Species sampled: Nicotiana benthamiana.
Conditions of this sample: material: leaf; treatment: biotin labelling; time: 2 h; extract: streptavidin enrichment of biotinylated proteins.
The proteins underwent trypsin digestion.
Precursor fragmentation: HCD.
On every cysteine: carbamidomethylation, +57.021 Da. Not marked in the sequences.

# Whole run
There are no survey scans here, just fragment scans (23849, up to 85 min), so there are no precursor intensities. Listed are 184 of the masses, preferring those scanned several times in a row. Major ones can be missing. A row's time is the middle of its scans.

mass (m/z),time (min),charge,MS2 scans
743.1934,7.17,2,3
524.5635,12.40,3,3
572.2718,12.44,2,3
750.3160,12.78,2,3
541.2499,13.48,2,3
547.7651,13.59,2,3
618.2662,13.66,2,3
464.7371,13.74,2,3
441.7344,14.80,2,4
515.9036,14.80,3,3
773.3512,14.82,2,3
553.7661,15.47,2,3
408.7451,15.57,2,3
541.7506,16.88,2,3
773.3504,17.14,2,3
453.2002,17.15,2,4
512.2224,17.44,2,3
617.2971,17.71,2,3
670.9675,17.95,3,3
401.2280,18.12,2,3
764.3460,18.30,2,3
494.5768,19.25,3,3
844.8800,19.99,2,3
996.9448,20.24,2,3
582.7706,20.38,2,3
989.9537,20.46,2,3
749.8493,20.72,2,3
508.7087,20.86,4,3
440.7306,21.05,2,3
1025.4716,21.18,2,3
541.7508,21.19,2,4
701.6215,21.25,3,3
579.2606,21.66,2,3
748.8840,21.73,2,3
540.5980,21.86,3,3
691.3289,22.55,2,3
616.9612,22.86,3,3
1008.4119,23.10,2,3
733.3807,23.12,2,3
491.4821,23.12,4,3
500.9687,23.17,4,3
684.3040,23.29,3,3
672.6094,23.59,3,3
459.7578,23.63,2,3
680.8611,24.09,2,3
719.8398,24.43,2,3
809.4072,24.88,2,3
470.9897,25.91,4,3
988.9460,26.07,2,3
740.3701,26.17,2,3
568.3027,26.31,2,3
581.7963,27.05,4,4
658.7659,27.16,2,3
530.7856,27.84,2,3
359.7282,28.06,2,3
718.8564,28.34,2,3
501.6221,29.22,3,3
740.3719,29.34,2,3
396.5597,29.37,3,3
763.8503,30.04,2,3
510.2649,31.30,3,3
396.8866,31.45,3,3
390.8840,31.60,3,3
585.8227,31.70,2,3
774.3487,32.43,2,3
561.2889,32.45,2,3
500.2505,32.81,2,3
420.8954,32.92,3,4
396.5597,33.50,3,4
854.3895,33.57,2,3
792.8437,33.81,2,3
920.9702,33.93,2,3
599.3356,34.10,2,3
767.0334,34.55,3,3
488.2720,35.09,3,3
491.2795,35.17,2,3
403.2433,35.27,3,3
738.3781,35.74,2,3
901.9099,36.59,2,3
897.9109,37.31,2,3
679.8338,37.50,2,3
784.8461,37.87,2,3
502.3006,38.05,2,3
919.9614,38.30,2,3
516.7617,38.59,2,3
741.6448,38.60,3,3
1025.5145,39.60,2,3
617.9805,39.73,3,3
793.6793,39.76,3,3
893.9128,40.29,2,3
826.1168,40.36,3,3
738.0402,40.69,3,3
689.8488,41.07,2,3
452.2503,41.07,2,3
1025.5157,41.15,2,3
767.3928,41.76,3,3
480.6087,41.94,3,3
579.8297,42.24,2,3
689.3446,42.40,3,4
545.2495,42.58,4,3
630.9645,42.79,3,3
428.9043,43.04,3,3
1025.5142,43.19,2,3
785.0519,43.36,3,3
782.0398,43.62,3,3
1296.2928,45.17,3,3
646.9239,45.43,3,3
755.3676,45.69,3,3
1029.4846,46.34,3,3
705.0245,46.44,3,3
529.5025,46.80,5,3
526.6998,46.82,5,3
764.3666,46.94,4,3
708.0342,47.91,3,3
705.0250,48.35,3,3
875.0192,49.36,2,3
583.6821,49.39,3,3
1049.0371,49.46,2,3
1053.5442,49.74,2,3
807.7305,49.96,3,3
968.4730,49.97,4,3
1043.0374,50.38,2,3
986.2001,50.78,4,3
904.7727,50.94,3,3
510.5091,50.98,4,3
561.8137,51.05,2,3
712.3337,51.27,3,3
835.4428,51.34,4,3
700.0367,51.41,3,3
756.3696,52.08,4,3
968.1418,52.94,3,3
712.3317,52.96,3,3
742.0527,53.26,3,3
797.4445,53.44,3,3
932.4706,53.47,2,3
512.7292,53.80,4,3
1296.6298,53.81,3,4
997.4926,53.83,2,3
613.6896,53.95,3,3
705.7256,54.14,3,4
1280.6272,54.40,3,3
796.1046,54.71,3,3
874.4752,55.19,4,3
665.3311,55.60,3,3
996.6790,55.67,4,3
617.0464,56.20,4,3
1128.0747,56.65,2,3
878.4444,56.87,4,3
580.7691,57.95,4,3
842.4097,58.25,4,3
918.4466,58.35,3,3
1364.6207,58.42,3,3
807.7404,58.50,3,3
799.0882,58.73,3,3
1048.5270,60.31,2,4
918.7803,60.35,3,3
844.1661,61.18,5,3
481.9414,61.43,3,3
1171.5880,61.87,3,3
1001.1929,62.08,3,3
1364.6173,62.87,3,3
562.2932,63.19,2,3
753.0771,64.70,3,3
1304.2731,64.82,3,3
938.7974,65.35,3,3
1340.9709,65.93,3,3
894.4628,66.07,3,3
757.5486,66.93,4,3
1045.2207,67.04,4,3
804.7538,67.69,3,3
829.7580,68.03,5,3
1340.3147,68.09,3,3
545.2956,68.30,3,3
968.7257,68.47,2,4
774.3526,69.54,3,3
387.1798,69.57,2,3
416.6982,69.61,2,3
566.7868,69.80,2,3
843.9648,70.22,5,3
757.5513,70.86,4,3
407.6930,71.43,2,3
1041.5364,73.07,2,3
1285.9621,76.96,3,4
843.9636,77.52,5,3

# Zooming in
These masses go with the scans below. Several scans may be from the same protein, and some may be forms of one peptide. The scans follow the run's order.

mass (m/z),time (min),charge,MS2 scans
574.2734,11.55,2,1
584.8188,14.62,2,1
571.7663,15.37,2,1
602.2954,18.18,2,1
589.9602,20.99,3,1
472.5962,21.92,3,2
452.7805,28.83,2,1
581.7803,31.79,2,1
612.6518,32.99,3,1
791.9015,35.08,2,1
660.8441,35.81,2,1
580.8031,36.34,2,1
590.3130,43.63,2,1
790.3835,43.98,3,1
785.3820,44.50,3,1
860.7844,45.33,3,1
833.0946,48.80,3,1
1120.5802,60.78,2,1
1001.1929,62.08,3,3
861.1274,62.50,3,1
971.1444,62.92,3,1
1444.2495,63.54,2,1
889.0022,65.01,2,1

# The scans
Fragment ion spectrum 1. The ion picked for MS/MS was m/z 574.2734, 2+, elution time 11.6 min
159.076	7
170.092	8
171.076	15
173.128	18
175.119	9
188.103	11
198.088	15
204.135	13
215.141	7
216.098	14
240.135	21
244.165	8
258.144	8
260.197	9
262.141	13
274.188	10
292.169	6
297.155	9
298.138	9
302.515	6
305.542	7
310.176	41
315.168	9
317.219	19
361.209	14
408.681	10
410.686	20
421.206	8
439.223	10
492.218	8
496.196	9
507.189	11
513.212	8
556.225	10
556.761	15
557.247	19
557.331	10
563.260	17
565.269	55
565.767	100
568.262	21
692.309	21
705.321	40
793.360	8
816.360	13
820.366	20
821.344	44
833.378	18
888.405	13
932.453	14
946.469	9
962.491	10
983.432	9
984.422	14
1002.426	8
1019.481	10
Assignment: QSVQHEEYK - 0.99
Labelled peaks: {"310.176": "y2", "439.223": "y3", "568.262": "y4", "705.321": "y5", "833.378": "y6", "932.453": "y7", "1019.481": "y8", "216.098": "b2", "315.168": "b3", "421.206": "y3-H2O", "816.360": "y6-NH3", "408.681": "y6-NH3++", "198.088": "b2-H2O", "297.155": "b3-H2O", "298.138": "b3-NH3", "563.260": "b5-NH3", "692.309": "b6-NH3", "820.366": "b7-H2O", "821.344": "b7-NH3", "410.686": "b7-H2O++", "983.432": "b8-H2O", "492.218": "b8-H2O++", "188.103": "a2", "565.269": "p-H2O++", "565.767": "p-NH3++"}

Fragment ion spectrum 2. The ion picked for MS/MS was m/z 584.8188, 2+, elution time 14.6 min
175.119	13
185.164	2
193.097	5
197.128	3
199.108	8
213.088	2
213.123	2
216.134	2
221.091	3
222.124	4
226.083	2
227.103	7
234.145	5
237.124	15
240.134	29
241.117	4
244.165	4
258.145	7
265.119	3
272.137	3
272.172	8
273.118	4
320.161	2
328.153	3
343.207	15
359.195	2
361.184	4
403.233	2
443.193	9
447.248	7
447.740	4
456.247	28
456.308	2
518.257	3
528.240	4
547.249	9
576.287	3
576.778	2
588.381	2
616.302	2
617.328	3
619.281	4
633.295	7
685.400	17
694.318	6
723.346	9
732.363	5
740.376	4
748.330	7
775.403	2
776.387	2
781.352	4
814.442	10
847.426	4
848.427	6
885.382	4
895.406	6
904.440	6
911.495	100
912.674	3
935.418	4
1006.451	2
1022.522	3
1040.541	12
Assignment: KEPETQLAPR - 0.99
Labelled peaks: {"175.119": "y1", "272.172": "y2", "343.207": "y3", "685.400": "y6", "814.442": "y7", "911.495": "y8", "456.247": "y8++", "1040.541": "y9", "258.145": "b2", "447.248": "y8-H2O++", "447.740": "y8-NH3++", "1022.522": "y9-H2O", "240.134": "b2-H2O", "241.117": "b2-NH3", "199.108": "EP-CO internal", "227.103": "EP internal", "328.153": "PET internal"}
Likely co-fragmented peptide: SGENSFADGER, charge 2, m/z 584.75; its peaks: y3 361.184, y5 547.249, y6 694.318, y7 781.352

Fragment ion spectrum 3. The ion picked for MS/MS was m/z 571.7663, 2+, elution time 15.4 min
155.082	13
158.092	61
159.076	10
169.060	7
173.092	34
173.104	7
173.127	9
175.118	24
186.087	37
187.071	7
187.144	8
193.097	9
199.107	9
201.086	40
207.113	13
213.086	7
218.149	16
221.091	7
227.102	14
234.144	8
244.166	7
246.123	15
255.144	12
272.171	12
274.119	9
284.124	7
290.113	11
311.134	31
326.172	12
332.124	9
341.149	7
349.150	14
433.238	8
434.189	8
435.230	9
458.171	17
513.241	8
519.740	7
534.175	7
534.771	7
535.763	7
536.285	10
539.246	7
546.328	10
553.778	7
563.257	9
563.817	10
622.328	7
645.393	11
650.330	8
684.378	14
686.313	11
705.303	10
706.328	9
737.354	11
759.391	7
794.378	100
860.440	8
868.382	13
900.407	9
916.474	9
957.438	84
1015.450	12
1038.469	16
Assignment: NAYGSNTYPR - 0.99
Labelled peaks: {"175.118": "y1", "272.171": "y2", "435.230": "y3", "536.285": "y4", "650.330": "y5", "737.354": "y6", "794.378": "y7", "957.438": "y8", "186.087": "b2", "349.150": "b3", "255.144": "y2-NH3", "169.060": "b2-NH3", "332.124": "b3-NH3", "158.092": "a2", "563.257": "p-NH3++", "193.097": "YG-CO internal", "221.091": "YG internal"}

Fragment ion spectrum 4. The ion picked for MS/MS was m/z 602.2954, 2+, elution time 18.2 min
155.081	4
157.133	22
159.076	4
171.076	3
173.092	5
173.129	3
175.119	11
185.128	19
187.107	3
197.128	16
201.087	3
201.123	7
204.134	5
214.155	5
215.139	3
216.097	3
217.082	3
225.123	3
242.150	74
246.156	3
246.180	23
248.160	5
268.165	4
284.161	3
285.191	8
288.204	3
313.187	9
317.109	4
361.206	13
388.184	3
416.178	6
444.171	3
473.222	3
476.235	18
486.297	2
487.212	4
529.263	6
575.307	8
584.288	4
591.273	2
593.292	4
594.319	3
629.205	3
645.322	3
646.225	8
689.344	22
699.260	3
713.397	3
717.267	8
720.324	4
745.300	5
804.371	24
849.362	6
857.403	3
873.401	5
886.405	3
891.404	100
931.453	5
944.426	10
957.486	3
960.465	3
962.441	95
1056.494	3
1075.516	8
Assignment: GALASDNVDDVK - 0.99
Labelled peaks: {"246.180": "y2", "361.206": "y3", "476.235": "y4", "575.307": "y5", "689.344": "y6", "804.371": "y7", "891.404": "y8", "962.441": "y9", "1075.516": "y10", "242.150": "b3", "313.187": "b4", "873.401": "y8-H2O", "944.426": "y9-H2O", "529.263": "y10-H2O++", "214.155": "a3", "285.191": "a4", "593.292": "p-H2O++", "157.133": "AL-CO internal", "159.076": "AS internal", "185.128": "AL internal", "317.109": "SDN internal", "416.178": "SDNV internal", "444.171": "DNVD internal"}

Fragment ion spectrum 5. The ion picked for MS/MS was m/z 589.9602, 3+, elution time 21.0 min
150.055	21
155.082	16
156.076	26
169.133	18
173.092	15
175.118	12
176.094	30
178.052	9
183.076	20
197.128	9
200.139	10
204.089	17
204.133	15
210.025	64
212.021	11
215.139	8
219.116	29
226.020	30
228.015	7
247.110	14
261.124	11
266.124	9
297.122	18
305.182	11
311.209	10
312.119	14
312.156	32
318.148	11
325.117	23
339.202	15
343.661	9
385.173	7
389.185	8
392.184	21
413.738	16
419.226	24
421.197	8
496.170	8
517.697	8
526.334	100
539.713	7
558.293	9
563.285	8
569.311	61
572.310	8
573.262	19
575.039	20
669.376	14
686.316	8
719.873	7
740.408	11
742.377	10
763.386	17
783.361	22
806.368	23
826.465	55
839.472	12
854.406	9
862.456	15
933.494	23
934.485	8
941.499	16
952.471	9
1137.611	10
Assignment: EAESDVPVDPPKVEEK - 0.80 / none of these - 0.20
Labelled peaks: {"826.465": "y7", "413.738": "y7++", "941.499": "y8", "1137.611": "y10", "569.311": "y10++", "719.873": "y13++", "183.076": "b2-H2O", "312.119": "b3-H2O", "173.092": "a2"}

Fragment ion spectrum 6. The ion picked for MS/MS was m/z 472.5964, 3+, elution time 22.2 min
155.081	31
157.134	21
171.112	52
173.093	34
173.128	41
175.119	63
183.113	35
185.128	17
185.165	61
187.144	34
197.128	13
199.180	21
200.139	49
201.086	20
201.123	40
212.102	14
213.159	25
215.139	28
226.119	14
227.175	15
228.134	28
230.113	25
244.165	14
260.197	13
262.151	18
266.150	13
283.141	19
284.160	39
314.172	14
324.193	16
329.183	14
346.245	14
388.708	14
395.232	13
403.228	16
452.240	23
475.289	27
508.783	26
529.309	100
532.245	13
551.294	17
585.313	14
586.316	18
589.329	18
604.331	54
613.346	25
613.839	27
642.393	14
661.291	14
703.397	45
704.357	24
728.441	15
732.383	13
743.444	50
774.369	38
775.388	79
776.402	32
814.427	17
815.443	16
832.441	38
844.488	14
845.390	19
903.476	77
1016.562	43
Assignment: ATQVLAEVEEAKK - 0.99
Labelled peaks: {"346.245": "y3", "475.289": "y4", "604.331": "y5", "703.397": "y6", "832.441": "y7", "903.476": "y8", "452.240": "y8++", "1016.562": "y9", "508.783": "y9++", "173.093": "b2", "586.316": "y5-H2O", "814.427": "y7-H2O", "613.346": "y11-H2O++", "613.839": "y11-NH3++", "155.081": "b2-H2O", "283.141": "b3-H2O", "314.172": "LAE internal", "329.183": "TQV internal"}

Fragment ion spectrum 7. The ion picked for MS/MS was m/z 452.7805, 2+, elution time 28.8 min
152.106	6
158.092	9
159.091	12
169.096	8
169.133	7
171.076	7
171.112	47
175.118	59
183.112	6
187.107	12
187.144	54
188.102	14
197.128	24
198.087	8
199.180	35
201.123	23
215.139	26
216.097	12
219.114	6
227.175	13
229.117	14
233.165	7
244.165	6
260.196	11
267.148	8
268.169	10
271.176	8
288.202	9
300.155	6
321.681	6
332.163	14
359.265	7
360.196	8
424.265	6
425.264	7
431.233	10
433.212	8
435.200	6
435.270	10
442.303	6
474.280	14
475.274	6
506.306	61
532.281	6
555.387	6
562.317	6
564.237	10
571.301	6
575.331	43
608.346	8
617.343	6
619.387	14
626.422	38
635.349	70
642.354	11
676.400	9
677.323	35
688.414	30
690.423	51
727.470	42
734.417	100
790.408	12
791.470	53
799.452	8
Assignment: ITALM[Oxidation]VLK - 0.99
Labelled peaks: {"260.196": "y2", "359.265": "y3", "506.306": "y4", "619.387": "y5", "690.423": "y6", "791.470": "y7", "215.139": "b2", "442.303": "y4-CH4SO", "555.387": "y5-CH4SO", "626.422": "y6-CH4SO", "727.470": "y7-CH4SO", "197.128": "b2-H2O", "268.169": "b3-H2O", "187.144": "a2", "332.163": "ALM[Oxidation] internal", "360.196": "LM[Oxidation]V internal", "431.233": "ALM[Oxidation]V internal", "433.212": "TALM[Oxidation] internal"}

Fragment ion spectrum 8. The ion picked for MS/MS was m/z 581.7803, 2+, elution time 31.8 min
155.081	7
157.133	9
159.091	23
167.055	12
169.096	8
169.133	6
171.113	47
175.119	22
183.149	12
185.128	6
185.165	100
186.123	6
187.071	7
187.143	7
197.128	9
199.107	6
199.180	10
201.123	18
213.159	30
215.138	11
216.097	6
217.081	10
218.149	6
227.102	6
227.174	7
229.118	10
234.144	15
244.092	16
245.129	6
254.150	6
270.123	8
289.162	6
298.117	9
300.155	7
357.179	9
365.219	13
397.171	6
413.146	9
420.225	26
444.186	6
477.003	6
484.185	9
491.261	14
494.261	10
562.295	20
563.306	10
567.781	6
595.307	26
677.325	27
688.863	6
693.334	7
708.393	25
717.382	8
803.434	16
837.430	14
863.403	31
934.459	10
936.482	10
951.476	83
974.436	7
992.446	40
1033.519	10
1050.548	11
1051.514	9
Assignment: AVEWDAAWSK - 0.99
Labelled peaks: {"234.144": "y2", "420.225": "y3", "491.261": "y4", "562.295": "y5", "677.325": "y6", "863.403": "y7", "992.446": "y8", "171.113": "b2", "300.155": "b3", "974.436": "y8-H2O", "444.186": "WDAA internal", "159.091": "immonium W"}

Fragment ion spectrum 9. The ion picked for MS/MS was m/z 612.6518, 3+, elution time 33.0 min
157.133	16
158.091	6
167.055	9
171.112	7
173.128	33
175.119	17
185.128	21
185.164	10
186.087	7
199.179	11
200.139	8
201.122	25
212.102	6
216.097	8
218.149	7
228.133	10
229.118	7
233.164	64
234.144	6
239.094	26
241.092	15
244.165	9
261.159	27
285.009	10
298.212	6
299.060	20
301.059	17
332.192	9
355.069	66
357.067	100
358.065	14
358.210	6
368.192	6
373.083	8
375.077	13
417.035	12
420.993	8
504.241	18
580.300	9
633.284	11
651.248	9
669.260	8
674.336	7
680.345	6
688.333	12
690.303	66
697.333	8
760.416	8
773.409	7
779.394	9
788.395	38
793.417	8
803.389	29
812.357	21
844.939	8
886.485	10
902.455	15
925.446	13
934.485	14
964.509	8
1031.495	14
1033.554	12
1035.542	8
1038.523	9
Assignment: FLSLTDKEVLGEGDNAK - 0.99
Labelled peaks: {"218.149": "y2", "332.192": "y3", "504.241": "y5", "633.284": "y6", "690.303": "y7", "803.389": "y8", "902.455": "y9", "1031.495": "y10", "580.300": "y11++", "688.333": "y13++", "788.395": "y15++", "844.939": "y16++", "261.159": "b2", "934.485": "b8", "1033.554": "b9", "200.139": "y2-H2O", "201.122": "y2-NH3", "779.394": "y15-H2O++", "233.164": "a2"}

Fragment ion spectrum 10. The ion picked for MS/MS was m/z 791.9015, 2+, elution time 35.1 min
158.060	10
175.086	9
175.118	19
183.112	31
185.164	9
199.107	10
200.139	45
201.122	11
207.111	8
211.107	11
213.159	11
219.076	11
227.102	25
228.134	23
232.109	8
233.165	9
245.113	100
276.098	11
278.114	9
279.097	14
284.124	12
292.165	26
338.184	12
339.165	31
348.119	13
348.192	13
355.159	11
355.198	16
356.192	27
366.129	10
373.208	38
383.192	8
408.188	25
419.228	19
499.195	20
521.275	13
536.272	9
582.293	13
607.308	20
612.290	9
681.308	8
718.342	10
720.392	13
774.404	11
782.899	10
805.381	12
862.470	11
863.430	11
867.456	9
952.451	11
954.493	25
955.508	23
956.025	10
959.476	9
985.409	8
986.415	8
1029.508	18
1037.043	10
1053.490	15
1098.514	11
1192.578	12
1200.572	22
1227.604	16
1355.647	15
Assignment: QVQCISFIAYKPE - 0.99
Labelled peaks: {"245.113": "y2", "373.208": "y3", "536.272": "y4", "607.308": "y5", "720.392": "y6", "867.456": "y7", "954.493": "y8", "1227.604": "y10", "228.134": "b2", "356.192": "b3", "227.102": "y2-H2O", "355.198": "y3-H2O", "211.107": "b2-NH3", "338.184": "b3-H2O", "339.165": "b3-NH3", "499.195": "b4-NH3", "1029.508": "b9-H2O", "1192.578": "b10-H2O", "200.139": "a2", "782.899": "p-H2O++", "183.112": "IS-H2O internal", "201.122": "IS internal", "292.165": "YK internal", "348.192": "ISF internal", "419.228": "SFIA internal"}

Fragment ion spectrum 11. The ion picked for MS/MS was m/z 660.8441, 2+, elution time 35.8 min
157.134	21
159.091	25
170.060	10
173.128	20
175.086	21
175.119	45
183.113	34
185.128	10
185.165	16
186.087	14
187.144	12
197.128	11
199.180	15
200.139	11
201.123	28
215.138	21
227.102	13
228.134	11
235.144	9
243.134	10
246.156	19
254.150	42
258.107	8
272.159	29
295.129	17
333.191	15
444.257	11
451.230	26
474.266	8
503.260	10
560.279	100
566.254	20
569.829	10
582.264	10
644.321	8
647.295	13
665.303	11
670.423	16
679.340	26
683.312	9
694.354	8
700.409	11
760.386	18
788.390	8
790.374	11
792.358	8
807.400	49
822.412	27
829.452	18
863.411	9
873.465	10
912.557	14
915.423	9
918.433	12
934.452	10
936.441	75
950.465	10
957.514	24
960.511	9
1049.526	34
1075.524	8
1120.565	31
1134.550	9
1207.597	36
Assignment: ISALEQLDFER - 0.99
Labelled peaks: {"175.119": "y1", "451.230": "y3", "566.254": "y4", "679.340": "y5", "807.400": "y6", "936.441": "y7", "1049.526": "y8", "1120.565": "y9", "1207.597": "y10", "201.123": "b2", "272.159": "b3", "790.374": "y6-NH3", "918.433": "y7-H2O", "183.113": "b2-H2O", "254.150": "b3-H2O", "173.128": "a2", "157.134": "AL-CO internal", "185.128": "AL internal", "215.138": "LE-CO internal", "243.134": "LE internal", "258.107": "EQ internal"}
Likely co-fragmented peptide: GSTDSILDDLER, charge 2, m/z 660.82; its peaks: y5 647.295, y6 760.386, y7 873.465, y9 1075.524

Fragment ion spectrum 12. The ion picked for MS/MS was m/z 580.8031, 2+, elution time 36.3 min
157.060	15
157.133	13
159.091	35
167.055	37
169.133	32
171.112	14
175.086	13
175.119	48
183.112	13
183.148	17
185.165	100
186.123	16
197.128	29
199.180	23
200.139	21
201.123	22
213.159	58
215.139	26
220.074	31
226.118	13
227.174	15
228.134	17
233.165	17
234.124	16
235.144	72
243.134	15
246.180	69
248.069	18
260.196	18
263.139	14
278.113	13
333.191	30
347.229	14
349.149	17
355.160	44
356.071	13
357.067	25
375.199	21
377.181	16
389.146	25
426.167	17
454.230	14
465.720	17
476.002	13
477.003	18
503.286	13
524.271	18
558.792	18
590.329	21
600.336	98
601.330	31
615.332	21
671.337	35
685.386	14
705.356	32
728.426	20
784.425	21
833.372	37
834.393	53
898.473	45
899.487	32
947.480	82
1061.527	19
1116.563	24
Assignment: VYNLFYDVK - 0.99
Labelled peaks: {"246.180": "y2", "524.271": "y4", "671.337": "y5", "784.425": "y6", "898.473": "y7", "1061.527": "y8", "263.139": "b2", "377.181": "b3", "235.144": "a2"}
Likely co-fragmented peptide: LVLEDGSIWK, charge 2, m/z 580.32; its peaks: b2 213.159, y2 333.191, y5 590.329, y6 705.356, y7 834.393, y8 947.480

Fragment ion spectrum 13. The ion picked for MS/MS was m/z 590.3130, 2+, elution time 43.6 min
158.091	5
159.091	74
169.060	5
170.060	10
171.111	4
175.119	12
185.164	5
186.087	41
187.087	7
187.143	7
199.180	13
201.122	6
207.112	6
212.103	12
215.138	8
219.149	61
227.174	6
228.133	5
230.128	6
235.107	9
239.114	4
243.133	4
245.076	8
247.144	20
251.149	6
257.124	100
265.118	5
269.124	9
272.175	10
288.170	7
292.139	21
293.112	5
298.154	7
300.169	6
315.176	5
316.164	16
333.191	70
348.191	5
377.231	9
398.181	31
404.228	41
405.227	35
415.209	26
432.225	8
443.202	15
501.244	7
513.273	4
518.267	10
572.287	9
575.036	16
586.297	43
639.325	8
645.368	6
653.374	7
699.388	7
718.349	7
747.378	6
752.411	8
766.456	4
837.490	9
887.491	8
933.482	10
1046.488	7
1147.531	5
Assignment: FVSFLPGHIY - 0.70 / none of these - 0.30
Labelled peaks: {"432.225": "y3", "586.297": "y5", "699.388": "y6", "933.482": "y8", "247.144": "b2", "316.164": "b3-H2O", "219.149": "a2"}

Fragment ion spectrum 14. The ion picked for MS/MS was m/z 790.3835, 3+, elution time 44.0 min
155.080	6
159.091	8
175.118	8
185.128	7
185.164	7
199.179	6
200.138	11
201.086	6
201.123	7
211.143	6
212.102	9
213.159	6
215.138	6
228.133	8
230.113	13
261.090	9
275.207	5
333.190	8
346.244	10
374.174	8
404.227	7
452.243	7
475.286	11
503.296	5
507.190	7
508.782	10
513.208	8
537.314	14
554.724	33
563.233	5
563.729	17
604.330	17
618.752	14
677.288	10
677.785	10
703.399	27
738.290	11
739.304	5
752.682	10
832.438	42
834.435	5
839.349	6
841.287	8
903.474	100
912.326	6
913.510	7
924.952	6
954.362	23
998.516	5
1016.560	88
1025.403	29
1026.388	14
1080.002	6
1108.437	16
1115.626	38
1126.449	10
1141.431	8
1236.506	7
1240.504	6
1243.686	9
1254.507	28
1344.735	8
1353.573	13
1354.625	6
Relative to scan 6, the neutral mass is about 953.36 Da heavier. The peaks in common include scan 6's y4, y5, y6, y7, y8, y8++, y9 and y9++. Shifted by that mass: scan 6's b2 to 1126.449 (b10 here).
Assignment: LPM[Dioxidation]FGCTDATQVLAEVEEAKK - 0.85 / PLM[Dioxidation]FGCTDATQVLAEVEEAKK - 0.05
Two adjacent residues could be the other way round.
Labelled peaks, taking the likeliest candidate: {"275.207": "y2", "346.244": "y3", "475.286": "y4", "604.330": "y5", "703.399": "y6", "832.438": "y7", "903.474": "y8", "452.243": "y8++", "1016.560": "y9", "508.782": "y9++", "1115.626": "y10", "1243.686": "y11", "1344.735": "y12", "924.952": "y17++", "1080.002": "y19++", "752.682": "y20+++", "211.143": "b2", "374.174": "b3", "738.290": "b6", "839.349": "b7", "954.362": "b8", "1025.403": "b9", "1126.449": "b10", "1254.507": "b11", "1353.573": "b12", "1108.437": "b10-H2O", "1236.506": "b11-H2O", "185.128": "LA internal", "185.164": "VL-CO internal", "200.138": "AK internal", "201.086": "AE internal", "212.102": "TQ-H2O internal", "213.159": "VL internal", "228.133": "QV internal", "230.113": "TQ internal", "261.090": "PM[Dioxidation] internal"}

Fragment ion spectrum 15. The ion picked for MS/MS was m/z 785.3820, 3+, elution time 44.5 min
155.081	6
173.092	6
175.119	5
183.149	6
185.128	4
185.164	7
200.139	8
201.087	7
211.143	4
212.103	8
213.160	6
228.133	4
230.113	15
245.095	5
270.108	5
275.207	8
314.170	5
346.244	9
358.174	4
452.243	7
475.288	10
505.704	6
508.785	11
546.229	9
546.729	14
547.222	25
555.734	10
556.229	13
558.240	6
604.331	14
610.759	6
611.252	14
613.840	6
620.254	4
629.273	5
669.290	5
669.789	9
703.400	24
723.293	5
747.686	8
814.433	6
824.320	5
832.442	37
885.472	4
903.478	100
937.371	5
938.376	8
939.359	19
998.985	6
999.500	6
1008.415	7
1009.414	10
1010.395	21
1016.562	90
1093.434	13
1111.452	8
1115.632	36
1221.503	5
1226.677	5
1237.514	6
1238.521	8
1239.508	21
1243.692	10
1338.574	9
Assignment: no confident match

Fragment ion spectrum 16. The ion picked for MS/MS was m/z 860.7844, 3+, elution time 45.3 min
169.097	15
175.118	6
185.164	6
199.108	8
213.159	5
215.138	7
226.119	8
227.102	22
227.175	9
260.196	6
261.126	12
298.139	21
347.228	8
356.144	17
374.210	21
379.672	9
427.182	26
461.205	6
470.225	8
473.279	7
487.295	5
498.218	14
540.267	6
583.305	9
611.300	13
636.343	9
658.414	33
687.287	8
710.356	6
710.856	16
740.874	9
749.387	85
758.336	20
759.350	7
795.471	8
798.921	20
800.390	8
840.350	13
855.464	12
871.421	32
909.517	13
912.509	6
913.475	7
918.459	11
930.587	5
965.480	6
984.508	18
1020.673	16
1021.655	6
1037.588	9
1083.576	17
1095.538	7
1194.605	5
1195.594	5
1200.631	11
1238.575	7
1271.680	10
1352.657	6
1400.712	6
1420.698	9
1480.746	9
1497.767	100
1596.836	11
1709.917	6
Assignment: APEEALM[Oxidation]ILVPEAYQNHPTLSIK - 0.75 / none of these - 0.25
Labelled peaks: {"260.196": "y2", "347.228": "y3", "658.414": "y6", "795.471": "y7", "909.517": "y8", "1200.631": "y10", "1271.680": "y11", "636.343": "y11++", "1400.712": "y12", "1497.767": "y13", "749.387": "y13++", "1596.836": "y14", "798.921": "y14++", "1709.917": "y15", "855.464": "y15++", "169.097": "b2", "298.139": "b3", "427.182": "b4", "498.218": "b5", "611.300": "b6", "758.336": "b7", "871.421": "b8", "984.508": "b9", "1083.576": "b10", "1480.746": "y13-NH3", "740.874": "y13-NH3++", "470.225": "a5", "583.305": "a6", "185.164": "LV-CO internal", "199.108": "PT internal", "213.159": "LV internal", "215.138": "TL internal", "227.102": "PE internal", "227.175": "IL internal", "261.126": "LM[Oxidation] internal", "356.144": "PEE internal", "374.210": "LM[Oxidation]I internal", "461.205": "EALM[Oxidation] internal", "473.279": "M[Oxidation]ILV internal", "487.295": "LM[Oxidation]IL internal", "540.267": "PEEAL internal"}

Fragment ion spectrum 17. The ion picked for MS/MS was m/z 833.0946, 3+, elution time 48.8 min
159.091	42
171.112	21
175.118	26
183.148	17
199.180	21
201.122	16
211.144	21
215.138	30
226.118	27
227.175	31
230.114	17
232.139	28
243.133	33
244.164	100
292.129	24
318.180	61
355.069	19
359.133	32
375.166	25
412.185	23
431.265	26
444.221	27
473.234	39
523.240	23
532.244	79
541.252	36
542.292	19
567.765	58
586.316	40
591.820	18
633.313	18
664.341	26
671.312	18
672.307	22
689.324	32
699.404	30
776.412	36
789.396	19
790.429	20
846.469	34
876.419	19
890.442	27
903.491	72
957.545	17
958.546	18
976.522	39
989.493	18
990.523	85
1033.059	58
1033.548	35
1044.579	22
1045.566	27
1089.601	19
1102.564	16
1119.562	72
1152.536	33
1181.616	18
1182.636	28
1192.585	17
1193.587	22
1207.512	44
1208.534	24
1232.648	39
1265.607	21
Assignment: QTAQLM[Oxidation]YQTALLESGFLLNDPK - 0.99
Labelled peaks: {"244.164": "y2", "473.234": "y4", "586.316": "y5", "699.404": "y6", "846.469": "y7", "903.491": "y8", "990.523": "y9", "1119.562": "y10", "1232.648": "y11", "230.114": "b2", "542.292": "b5", "689.324": "b6", "1152.536": "b10", "1265.607": "b11", "412.185": "b4-NH3", "671.312": "b6-H2O", "672.307": "b6-NH3", "292.129": "SGF internal"}
Likely co-fragmented peptide: GLFIIDKEGVIQHSTINNLGIGR, charge 3, m/z 832.13; its peaks: b2 171.112, y1 175.118, y2 232.139, b3 318.180, b4 431.265, y9 957.545, y10 1044.579

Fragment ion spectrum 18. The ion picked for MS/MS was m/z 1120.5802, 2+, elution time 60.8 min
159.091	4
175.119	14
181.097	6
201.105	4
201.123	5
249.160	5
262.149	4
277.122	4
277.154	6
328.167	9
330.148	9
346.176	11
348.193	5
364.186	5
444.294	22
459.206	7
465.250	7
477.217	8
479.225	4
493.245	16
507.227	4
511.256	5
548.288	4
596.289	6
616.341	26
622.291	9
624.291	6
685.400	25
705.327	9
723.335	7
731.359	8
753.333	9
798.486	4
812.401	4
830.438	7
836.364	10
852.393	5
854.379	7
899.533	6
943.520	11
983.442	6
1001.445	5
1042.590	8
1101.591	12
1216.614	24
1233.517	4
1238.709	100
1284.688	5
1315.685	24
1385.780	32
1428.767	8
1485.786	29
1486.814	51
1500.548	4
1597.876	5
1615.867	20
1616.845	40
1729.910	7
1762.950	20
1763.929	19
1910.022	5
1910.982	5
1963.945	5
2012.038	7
Assignment: YLSFLMGLVDSDTLPLNVSR - 0.99
Labelled peaks: {"175.119": "y1", "262.149": "y2", "685.400": "y6", "798.486": "y7", "899.533": "y8", "1101.591": "y10", "1216.614": "y11", "1315.685": "y12", "1428.767": "y13", "1485.786": "y14", "1616.845": "y15", "1729.910": "y16", "277.154": "b2", "364.186": "b3", "511.256": "b4", "812.401": "b7", "346.176": "b3-H2O", "493.245": "b4-H2O", "249.160": "a2", "348.193": "LSF internal"}
Likely co-fragmented peptide: MPTFFETFPVVLVDGDGIVR, charge 2, m/z 1120.08; its peaks: b3 330.148, y4 444.294, b4 477.217, y6 616.341, y8 830.438, b7 854.379, y9 943.520, b8 1001.445, y10 1042.590, y12 1238.709, y13 1385.780, y15 1615.867

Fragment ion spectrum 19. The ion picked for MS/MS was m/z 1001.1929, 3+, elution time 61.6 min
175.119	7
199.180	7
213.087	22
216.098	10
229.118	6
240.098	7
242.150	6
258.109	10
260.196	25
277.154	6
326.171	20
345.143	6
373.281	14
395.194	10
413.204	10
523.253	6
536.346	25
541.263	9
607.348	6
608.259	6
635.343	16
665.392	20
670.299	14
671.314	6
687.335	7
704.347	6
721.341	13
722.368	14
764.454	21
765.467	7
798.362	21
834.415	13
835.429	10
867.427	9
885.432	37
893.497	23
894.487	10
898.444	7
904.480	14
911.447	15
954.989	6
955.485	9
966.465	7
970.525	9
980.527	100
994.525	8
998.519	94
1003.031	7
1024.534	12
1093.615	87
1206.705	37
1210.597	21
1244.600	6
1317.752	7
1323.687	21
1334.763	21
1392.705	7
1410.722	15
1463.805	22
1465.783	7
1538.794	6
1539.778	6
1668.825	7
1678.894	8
Assignment: KYETLSYLPDLSQEQLLSEVEYLLK - 0.99
Labelled peaks: {"260.196": "y2", "373.281": "y3", "536.346": "y4", "665.392": "y5", "764.454": "y6", "893.497": "y7", "980.527": "y8", "1093.615": "y9", "1206.705": "y10", "1334.763": "y11", "1463.805": "y12", "1678.894": "y14", "635.343": "b5", "722.368": "b6", "885.432": "b7", "998.519": "b8", "1210.597": "b10", "1323.687": "b11", "1410.722": "b12", "1538.794": "b13", "834.415": "b14++", "898.444": "b15++", "954.989": "b16++", "1317.752": "y11-NH3", "867.427": "b7-H2O", "1392.705": "b12-H2O", "1003.031": "b17-NH3++", "607.348": "a5", "970.525": "a8", "213.087": "PD internal", "216.098": "SQ internal", "229.118": "DL internal", "240.098": "QE-H2O internal", "242.150": "QL internal", "258.109": "QE internal", "277.154": "YL internal", "326.171": "LPD internal", "345.143": "SQE internal", "413.204": "PDLS internal", "541.263": "PDLSQ internal", "955.485": "b16++ isotope"}

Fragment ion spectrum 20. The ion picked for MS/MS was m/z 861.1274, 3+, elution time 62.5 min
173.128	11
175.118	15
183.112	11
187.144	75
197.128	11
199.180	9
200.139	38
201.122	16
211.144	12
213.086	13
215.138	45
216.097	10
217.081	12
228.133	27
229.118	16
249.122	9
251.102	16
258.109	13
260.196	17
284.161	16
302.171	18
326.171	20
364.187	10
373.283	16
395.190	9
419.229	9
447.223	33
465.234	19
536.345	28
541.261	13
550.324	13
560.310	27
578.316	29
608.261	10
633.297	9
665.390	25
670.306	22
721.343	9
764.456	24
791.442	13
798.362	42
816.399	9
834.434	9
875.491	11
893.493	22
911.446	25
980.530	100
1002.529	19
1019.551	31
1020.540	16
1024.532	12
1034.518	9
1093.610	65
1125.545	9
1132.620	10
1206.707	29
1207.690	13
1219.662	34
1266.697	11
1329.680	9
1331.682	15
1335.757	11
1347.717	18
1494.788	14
Compared with scan 19, this peptide measures about 420.20 Da lighter. Shared peaks include scan 19's y3, y4, y5, y6, y7, y8, y9 and y10. Moved by the same mass: scan 19's b6 to 302.171 (b3 here), b7 to 465.234 (b4 here), b8 to 578.316 (b5 here).
Assignment: TLSYLPDLSQEQLLSEVEYLLK - 0.99
Labelled peaks: {"260.196": "y2", "373.283": "y3", "187.144": "y3++", "536.345": "y4", "665.390": "y5", "764.456": "y6", "893.493": "y7", "980.530": "y8", "1093.610": "y9", "1206.707": "y10", "1002.529": "y17++", "215.138": "b2", "302.171": "b3", "465.234": "b4", "578.316": "b5", "875.491": "y7-H2O", "197.128": "b2-H2O", "284.161": "b3-H2O", "447.223": "b4-H2O", "560.310": "b5-H2O", "550.324": "a5", "173.128": "LS-CO internal", "183.112": "LS-H2O internal", "201.122": "LS internal", "211.144": "LP internal", "213.086": "PD internal", "216.097": "SQ internal", "217.081": "SE internal", "229.118": "DL internal", "251.102": "SY internal", "258.109": "QE internal", "326.171": "LPD internal", "364.187": "LSY internal", "541.261": "PDLSQ internal", "670.306": "PDLSQE internal"}

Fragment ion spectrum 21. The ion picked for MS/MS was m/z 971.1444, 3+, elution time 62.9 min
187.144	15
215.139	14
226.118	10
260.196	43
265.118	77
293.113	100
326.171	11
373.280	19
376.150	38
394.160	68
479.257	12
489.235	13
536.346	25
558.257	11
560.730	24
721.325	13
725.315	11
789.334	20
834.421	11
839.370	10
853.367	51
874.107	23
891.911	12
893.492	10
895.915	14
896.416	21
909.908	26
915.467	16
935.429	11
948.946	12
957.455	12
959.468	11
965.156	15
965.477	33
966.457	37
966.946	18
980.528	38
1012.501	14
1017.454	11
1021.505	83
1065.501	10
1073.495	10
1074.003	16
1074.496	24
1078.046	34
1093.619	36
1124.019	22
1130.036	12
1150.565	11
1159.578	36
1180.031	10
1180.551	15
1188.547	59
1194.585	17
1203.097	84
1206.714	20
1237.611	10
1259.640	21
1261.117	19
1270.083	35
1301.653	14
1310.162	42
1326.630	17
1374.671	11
Compared with scan 19, the neutral mass is about 90.15 Da lighter. The peaks in common include that scan's y2, y3, y4, y7, y8 and y9.
Assignment: YETLSYLPDLSQEQLLSEVEYLLK + a calcium ion in place of two protons (+37.947 Da) (site open) - 0.90
Labelled peaks: {"260.196": "y2", "373.280": "y3", "187.144": "y3++", "536.346": "y4", "893.492": "y7", "980.528": "y8", "1093.619": "y9", "1021.505": "y17++", "1078.046": "y18++", "1159.578": "y19++", "1203.097": "y20++", "1259.640": "y21++", "1310.162": "y22++", "1374.671": "y23++", "293.113": "b2", "394.160": "b3", "1012.501": "y17-H2O++", "1150.565": "y19-H2O++", "1194.585": "y20-NH3++", "1301.653": "y22-NH3++", "376.150": "b3-H2O", "489.235": "b4-H2O", "265.118": "a2", "965.477": "p-NH3+++", "215.139": "TL internal"}

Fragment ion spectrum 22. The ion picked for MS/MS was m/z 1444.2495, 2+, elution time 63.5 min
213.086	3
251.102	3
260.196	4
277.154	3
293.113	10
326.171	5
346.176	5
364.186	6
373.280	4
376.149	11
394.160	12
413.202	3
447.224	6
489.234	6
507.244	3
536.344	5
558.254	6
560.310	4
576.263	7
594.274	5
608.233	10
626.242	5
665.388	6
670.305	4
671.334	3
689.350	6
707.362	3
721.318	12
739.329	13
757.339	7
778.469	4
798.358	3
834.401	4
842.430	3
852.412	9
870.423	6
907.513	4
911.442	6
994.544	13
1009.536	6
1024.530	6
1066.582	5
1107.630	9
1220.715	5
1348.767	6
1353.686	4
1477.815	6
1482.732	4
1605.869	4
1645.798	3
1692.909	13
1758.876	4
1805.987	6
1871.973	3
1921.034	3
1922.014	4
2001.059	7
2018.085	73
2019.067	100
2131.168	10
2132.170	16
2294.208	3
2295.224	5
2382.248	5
Assignment: YETLSYLPDLSQEQLLSEVE[Methyl]YLLK - 0.30 / YETLSYLPDLSQEQLLSE[Methyl]VEYLLK - 0.25 / none of these - 0.45
These differ only in where the modification sits.
Labelled peaks, taking the likeliest candidate: {"260.196": "y2", "373.280": "y3", "536.344": "y4", "778.469": "y6", "907.513": "y7", "994.544": "y8", "1107.630": "y9", "1220.715": "y10", "1348.767": "y11", "1477.815": "y12", "1605.869": "y13", "1692.909": "y14", "1805.987": "y15", "1009.536": "y17++", "2131.168": "y18", "2294.208": "y19", "293.113": "b2", "394.160": "b3", "507.244": "b4", "594.274": "b5", "757.339": "b6", "870.423": "b7", "376.149": "b3-H2O", "489.234": "b4-H2O", "576.263": "b5-H2O", "739.329": "b6-H2O", "852.412": "b7-H2O", "842.430": "a7", "213.086": "PD internal", "251.102": "SY internal", "277.154": "YL internal", "326.171": "LPD internal", "346.176": "LSY-H2O internal", "364.186": "LSY internal", "413.202": "PDLS internal", "670.305": "PDLSQE internal", "2132.170": "y18 isotope", "2295.224": "y19 isotope"}

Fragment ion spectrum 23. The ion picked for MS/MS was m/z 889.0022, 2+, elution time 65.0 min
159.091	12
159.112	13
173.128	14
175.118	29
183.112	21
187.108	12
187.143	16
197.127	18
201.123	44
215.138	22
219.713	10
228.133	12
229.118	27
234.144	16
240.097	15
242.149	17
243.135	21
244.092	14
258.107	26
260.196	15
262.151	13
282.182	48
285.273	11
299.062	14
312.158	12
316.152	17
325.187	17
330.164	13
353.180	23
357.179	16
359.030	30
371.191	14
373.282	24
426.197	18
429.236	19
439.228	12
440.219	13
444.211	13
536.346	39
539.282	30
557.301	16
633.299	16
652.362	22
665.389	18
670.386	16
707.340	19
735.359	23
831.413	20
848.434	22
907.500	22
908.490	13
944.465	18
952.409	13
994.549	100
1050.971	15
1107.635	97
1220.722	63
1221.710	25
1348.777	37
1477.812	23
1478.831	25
Assignment: LSVEQLLSEIEYLLK - 0.99
Labelled peaks: {"260.196": "y2", "373.282": "y3", "536.346": "y4", "665.389": "y5", "994.549": "y8", "1107.635": "y9", "1220.722": "y10", "1348.777": "y11", "1477.812": "y12", "201.123": "b2", "429.236": "b4", "557.301": "b5", "670.386": "b6", "183.112": "b2-H2O", "282.182": "b3-H2O", "539.282": "b5-H2O", "652.362": "b6-H2O", "173.128": "a2", "159.112": "SV-CO internal", "187.108": "SV internal", "215.138": "EI-CO internal", "229.118": "VE internal", "240.097": "EQ-H2O internal", "242.149": "QL internal", "243.135": "EI internal", "258.107": "EQ internal", "312.158": "LSE-H2O internal", "316.152": "SVE internal", "330.164": "LSE internal", "357.179": "VEQ internal", "371.191": "EQL internal", "444.211": "SVEQ internal"}

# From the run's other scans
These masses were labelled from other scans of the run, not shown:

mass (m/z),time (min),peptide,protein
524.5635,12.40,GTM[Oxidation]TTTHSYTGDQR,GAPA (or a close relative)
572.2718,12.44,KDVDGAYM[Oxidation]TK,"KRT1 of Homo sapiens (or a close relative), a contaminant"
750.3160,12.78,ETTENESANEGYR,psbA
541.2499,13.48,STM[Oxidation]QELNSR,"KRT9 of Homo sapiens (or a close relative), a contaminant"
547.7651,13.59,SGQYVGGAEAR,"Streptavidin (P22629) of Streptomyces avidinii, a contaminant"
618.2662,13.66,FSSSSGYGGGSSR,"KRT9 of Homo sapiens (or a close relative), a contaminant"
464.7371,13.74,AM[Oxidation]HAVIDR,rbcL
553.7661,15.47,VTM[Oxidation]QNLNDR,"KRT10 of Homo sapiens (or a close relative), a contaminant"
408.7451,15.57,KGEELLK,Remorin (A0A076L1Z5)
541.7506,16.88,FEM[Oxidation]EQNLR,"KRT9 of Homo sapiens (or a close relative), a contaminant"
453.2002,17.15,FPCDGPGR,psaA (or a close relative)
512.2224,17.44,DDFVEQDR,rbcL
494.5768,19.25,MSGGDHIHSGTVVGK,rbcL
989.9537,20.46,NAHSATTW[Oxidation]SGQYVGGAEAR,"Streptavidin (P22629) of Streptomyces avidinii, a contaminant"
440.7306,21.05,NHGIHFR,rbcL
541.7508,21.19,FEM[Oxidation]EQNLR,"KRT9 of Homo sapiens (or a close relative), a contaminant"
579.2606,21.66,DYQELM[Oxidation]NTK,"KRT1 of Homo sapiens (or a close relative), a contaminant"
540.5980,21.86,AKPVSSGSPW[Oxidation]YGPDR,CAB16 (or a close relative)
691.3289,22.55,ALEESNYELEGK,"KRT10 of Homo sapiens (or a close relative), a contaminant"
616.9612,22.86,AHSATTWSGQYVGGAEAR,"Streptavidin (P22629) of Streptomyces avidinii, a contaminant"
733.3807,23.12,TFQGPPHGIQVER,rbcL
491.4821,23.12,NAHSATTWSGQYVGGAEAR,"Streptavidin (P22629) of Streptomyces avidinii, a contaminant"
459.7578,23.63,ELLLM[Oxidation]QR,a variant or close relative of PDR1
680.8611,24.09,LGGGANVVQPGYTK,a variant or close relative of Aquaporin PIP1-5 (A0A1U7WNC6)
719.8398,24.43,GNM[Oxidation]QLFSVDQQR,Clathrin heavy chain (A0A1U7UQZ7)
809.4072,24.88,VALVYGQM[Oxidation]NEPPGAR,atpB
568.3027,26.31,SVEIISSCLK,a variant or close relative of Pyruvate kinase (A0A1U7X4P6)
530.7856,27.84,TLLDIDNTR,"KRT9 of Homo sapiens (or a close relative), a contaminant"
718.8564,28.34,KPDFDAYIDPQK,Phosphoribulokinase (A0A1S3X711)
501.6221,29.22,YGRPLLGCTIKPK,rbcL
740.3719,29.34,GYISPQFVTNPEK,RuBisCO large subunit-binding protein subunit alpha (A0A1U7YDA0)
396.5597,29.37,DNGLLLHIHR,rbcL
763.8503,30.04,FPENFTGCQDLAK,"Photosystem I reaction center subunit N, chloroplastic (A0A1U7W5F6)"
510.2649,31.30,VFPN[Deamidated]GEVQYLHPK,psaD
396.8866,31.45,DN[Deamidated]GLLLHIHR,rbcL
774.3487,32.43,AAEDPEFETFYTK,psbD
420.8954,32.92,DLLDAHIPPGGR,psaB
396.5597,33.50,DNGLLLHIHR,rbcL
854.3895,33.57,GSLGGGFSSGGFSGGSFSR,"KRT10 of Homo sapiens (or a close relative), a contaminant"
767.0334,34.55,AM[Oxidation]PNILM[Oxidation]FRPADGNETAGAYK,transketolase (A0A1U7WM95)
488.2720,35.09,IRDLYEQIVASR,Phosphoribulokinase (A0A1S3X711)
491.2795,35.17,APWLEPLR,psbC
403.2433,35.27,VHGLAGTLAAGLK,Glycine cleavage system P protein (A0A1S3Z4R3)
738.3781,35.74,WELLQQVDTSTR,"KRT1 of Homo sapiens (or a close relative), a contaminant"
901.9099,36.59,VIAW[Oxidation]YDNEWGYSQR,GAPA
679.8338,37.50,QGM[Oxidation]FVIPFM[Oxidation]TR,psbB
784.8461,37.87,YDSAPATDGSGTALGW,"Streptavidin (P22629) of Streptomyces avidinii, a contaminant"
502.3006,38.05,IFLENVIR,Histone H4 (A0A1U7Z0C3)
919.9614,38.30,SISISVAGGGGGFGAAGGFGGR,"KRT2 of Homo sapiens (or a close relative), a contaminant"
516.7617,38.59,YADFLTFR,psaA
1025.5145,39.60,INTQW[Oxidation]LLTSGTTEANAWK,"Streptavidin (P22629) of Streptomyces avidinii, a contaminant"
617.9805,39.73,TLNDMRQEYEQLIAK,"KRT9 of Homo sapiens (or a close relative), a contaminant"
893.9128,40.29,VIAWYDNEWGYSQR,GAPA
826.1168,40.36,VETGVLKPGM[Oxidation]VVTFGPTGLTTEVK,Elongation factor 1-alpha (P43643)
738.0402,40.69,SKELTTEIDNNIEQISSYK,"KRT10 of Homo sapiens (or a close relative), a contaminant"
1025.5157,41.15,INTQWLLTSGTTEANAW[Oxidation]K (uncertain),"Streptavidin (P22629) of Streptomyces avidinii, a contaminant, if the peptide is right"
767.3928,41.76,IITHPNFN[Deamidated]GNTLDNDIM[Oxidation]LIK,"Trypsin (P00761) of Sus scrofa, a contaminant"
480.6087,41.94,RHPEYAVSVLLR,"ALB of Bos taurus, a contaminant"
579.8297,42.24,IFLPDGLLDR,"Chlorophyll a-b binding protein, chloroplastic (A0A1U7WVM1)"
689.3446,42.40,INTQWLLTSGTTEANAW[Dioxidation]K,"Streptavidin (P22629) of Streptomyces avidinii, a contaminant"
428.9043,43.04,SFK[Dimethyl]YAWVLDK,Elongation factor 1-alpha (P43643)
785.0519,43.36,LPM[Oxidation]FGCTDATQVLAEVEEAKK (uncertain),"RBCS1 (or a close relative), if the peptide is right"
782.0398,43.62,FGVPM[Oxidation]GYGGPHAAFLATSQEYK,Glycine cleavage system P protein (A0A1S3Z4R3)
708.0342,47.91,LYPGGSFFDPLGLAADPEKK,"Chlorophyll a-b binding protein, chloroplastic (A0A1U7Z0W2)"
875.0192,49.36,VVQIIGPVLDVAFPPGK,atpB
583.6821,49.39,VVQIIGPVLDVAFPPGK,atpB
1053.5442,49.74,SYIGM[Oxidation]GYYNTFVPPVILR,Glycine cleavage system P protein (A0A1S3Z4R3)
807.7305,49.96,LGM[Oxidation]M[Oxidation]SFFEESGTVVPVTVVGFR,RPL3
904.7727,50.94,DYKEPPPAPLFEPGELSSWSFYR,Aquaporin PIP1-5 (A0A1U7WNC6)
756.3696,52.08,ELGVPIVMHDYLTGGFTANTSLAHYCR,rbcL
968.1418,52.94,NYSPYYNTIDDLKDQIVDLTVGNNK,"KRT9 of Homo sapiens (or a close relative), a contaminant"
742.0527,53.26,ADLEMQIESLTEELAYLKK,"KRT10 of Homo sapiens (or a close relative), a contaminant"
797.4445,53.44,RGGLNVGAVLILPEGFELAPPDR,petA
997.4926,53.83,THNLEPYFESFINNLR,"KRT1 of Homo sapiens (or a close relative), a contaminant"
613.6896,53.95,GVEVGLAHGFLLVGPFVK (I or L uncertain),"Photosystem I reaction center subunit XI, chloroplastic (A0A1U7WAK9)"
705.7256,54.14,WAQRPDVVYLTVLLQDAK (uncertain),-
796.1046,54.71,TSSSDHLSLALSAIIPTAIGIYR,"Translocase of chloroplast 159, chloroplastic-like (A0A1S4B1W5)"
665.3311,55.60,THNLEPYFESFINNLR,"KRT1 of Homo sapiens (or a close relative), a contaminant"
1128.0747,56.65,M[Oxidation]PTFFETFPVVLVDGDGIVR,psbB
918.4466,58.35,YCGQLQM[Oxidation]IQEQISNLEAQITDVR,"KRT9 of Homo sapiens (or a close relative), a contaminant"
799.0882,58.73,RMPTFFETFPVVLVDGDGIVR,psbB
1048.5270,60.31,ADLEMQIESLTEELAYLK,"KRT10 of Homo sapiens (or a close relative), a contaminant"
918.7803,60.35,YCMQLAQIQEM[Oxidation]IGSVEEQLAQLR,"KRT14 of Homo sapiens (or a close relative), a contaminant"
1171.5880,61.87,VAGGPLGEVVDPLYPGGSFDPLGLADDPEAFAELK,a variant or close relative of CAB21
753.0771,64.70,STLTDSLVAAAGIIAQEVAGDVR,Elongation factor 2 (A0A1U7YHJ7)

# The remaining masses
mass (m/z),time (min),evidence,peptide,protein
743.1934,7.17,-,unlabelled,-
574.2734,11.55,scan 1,QSVQHEEYK,VAMP-like protein YKT61 (A0A1U7VGJ5)
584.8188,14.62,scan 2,KEPETQLAPR,60S ribosomal protein L17-1-like (A0A1U7YC21)
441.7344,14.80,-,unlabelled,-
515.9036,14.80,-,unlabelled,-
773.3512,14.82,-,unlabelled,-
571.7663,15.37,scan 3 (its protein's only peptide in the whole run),NAYGSNTYPR,Calcium-transporting ATPase (A0A1U7UM27) (rests on one peptide)
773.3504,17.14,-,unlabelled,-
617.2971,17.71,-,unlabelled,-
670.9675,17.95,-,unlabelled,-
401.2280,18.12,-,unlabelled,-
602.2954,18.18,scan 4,GALASDNVDDVK,Endoplasmin homolog (A0A1U7XKW4)
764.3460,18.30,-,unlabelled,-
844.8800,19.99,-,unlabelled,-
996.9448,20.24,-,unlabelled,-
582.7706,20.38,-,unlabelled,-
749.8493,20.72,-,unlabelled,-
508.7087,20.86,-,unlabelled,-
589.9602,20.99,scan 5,EAESDVPVDPPKVEEK (uncertain),"Endoplasmin homolog (A0A1U7XKW4), if the peptide is right"
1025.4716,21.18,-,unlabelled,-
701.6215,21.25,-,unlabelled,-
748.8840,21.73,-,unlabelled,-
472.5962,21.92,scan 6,ATQVLAEVEEAKK,RBCS1 (or a close relative)
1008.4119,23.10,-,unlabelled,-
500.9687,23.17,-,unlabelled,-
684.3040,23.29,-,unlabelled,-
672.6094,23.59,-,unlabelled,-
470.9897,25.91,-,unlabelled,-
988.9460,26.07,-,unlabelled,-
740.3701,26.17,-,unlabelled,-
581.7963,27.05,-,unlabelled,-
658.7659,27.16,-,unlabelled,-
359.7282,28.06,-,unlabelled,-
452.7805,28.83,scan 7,ITALM[Oxidation]VLK,VAMP-like protein YKT61 (A0A1U7VGJ5)
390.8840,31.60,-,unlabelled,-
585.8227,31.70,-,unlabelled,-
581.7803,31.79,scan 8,AVEWDAAWSK,Asparagine synthetase [glutamine-hydrolyzing] (A0A1U7VB05)
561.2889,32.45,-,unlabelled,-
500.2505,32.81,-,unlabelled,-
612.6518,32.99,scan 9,FLSLTDKEVLGEGDNAK,a variant or close relative of Endoplasmin homolog (A0A1U7XKW4)
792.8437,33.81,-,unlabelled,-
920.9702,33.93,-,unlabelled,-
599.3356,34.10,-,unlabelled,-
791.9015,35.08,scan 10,QVQCISFIAYKPE,RBCS1 (or a close relative)
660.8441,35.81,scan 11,ISALEQLDFER,"Protein ACTIVITY OF BC1 COMPLEX KINASE 1, chloroplastic (A0A1S3ZYB8)"
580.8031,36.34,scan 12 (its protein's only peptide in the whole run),VYNLFYDVK,RuvB-like helicase (A0A1U7XG37) (rests on one peptide)
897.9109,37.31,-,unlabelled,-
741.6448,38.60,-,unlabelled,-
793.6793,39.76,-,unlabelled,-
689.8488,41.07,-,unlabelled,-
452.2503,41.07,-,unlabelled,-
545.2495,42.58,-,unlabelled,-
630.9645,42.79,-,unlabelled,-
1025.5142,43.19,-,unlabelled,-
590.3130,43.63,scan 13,FVSFLPGHIY (uncertain),"Asparagine synthetase [glutamine-hydrolyzing] (A0A1U7VB05), if the peptide is right"
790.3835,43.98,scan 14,LPM[Dioxidation]FGCTDATQVLAEVEEAKK,RBCS1 (or a close relative)
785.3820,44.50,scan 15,unlabelled,-
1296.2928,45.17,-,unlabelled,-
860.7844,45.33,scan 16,APEEALM[Oxidation]ILVPEAYQNHPTLSIK (uncertain),-
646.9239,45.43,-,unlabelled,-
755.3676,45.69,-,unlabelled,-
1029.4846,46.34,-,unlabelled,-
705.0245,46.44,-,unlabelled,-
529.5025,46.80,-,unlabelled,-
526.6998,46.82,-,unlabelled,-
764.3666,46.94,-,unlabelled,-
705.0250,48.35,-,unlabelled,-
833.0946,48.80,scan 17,QTAQLM[Oxidation]YQTALLESGFLLNDPK,Endoplasmin homolog (A0A1U7XKW4)
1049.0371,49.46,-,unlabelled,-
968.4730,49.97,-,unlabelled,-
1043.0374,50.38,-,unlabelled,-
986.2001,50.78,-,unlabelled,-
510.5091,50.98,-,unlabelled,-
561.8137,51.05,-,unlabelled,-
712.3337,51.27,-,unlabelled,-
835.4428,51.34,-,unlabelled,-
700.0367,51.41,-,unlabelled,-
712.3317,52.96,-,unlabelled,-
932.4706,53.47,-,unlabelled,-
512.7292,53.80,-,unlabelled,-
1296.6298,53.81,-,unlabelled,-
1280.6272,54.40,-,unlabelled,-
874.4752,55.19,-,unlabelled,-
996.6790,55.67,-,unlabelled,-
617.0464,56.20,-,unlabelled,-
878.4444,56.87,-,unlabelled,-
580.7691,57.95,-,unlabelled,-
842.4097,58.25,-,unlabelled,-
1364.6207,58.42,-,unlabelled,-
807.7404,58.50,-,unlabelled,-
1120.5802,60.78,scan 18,YLSFLMGLVDSDTLPLNVSR,Endoplasmin homolog (A0A1U7XKW4)
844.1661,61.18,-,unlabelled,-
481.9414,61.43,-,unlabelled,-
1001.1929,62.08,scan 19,KYETLSYLPDLSQEQLLSEVEYLLK,RBCS1
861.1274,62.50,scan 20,TLSYLPDLSQEQLLSEVEYLLK,RBCS1
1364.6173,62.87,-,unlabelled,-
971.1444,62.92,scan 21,YETLSYLPDLSQEQLLSEVEYLLK with a calcium ion in place of two protons (+37.947 Da); the site is not settled,RBCS1
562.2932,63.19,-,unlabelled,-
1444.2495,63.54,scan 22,YETLSYLPDLSQEQLLSEVE[Methyl]YLLK (only a guess),"RBCS1, if the peptide is right"
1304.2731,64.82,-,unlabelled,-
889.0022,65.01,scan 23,LSVEQLLSEIEYLLK,a variant or close relative of RBCS1
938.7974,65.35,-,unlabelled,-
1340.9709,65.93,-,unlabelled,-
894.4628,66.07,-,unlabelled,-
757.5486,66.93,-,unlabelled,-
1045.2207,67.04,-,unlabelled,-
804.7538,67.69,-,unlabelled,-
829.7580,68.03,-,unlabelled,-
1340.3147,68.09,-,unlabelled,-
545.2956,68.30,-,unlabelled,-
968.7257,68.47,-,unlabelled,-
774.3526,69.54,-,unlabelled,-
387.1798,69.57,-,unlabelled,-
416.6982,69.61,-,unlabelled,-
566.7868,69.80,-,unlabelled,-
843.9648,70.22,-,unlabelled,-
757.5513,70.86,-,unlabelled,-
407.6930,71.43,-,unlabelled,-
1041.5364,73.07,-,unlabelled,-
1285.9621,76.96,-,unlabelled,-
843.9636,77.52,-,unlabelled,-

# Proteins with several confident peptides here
- Scans 1 and 7: 2 peptides of VAMP-like protein YKT61 (LOC104218412, A0A1U7VGJ5, Nicotiana sylvestris). These scans cover residues 3-10 and 59-67 of its 199 residues.
- Scans 4, 9, 17 and 18: 4 peptides of Endoplasmin homolog (LOC104238753, A0A1U7XKW4, Nicotiana sylvestris) or of its close relatives. Scan 5 may belong here too.
- Scans 6, 10, 14, 19, 20, 21 and 23: 7 peptides of Ribulose bisphosphate carboxylase small subunit, chloroplastic 1 (RBCS1, P69250, Nicotiana sylvestris) or of its close relatives. Scan 22 may belong here too.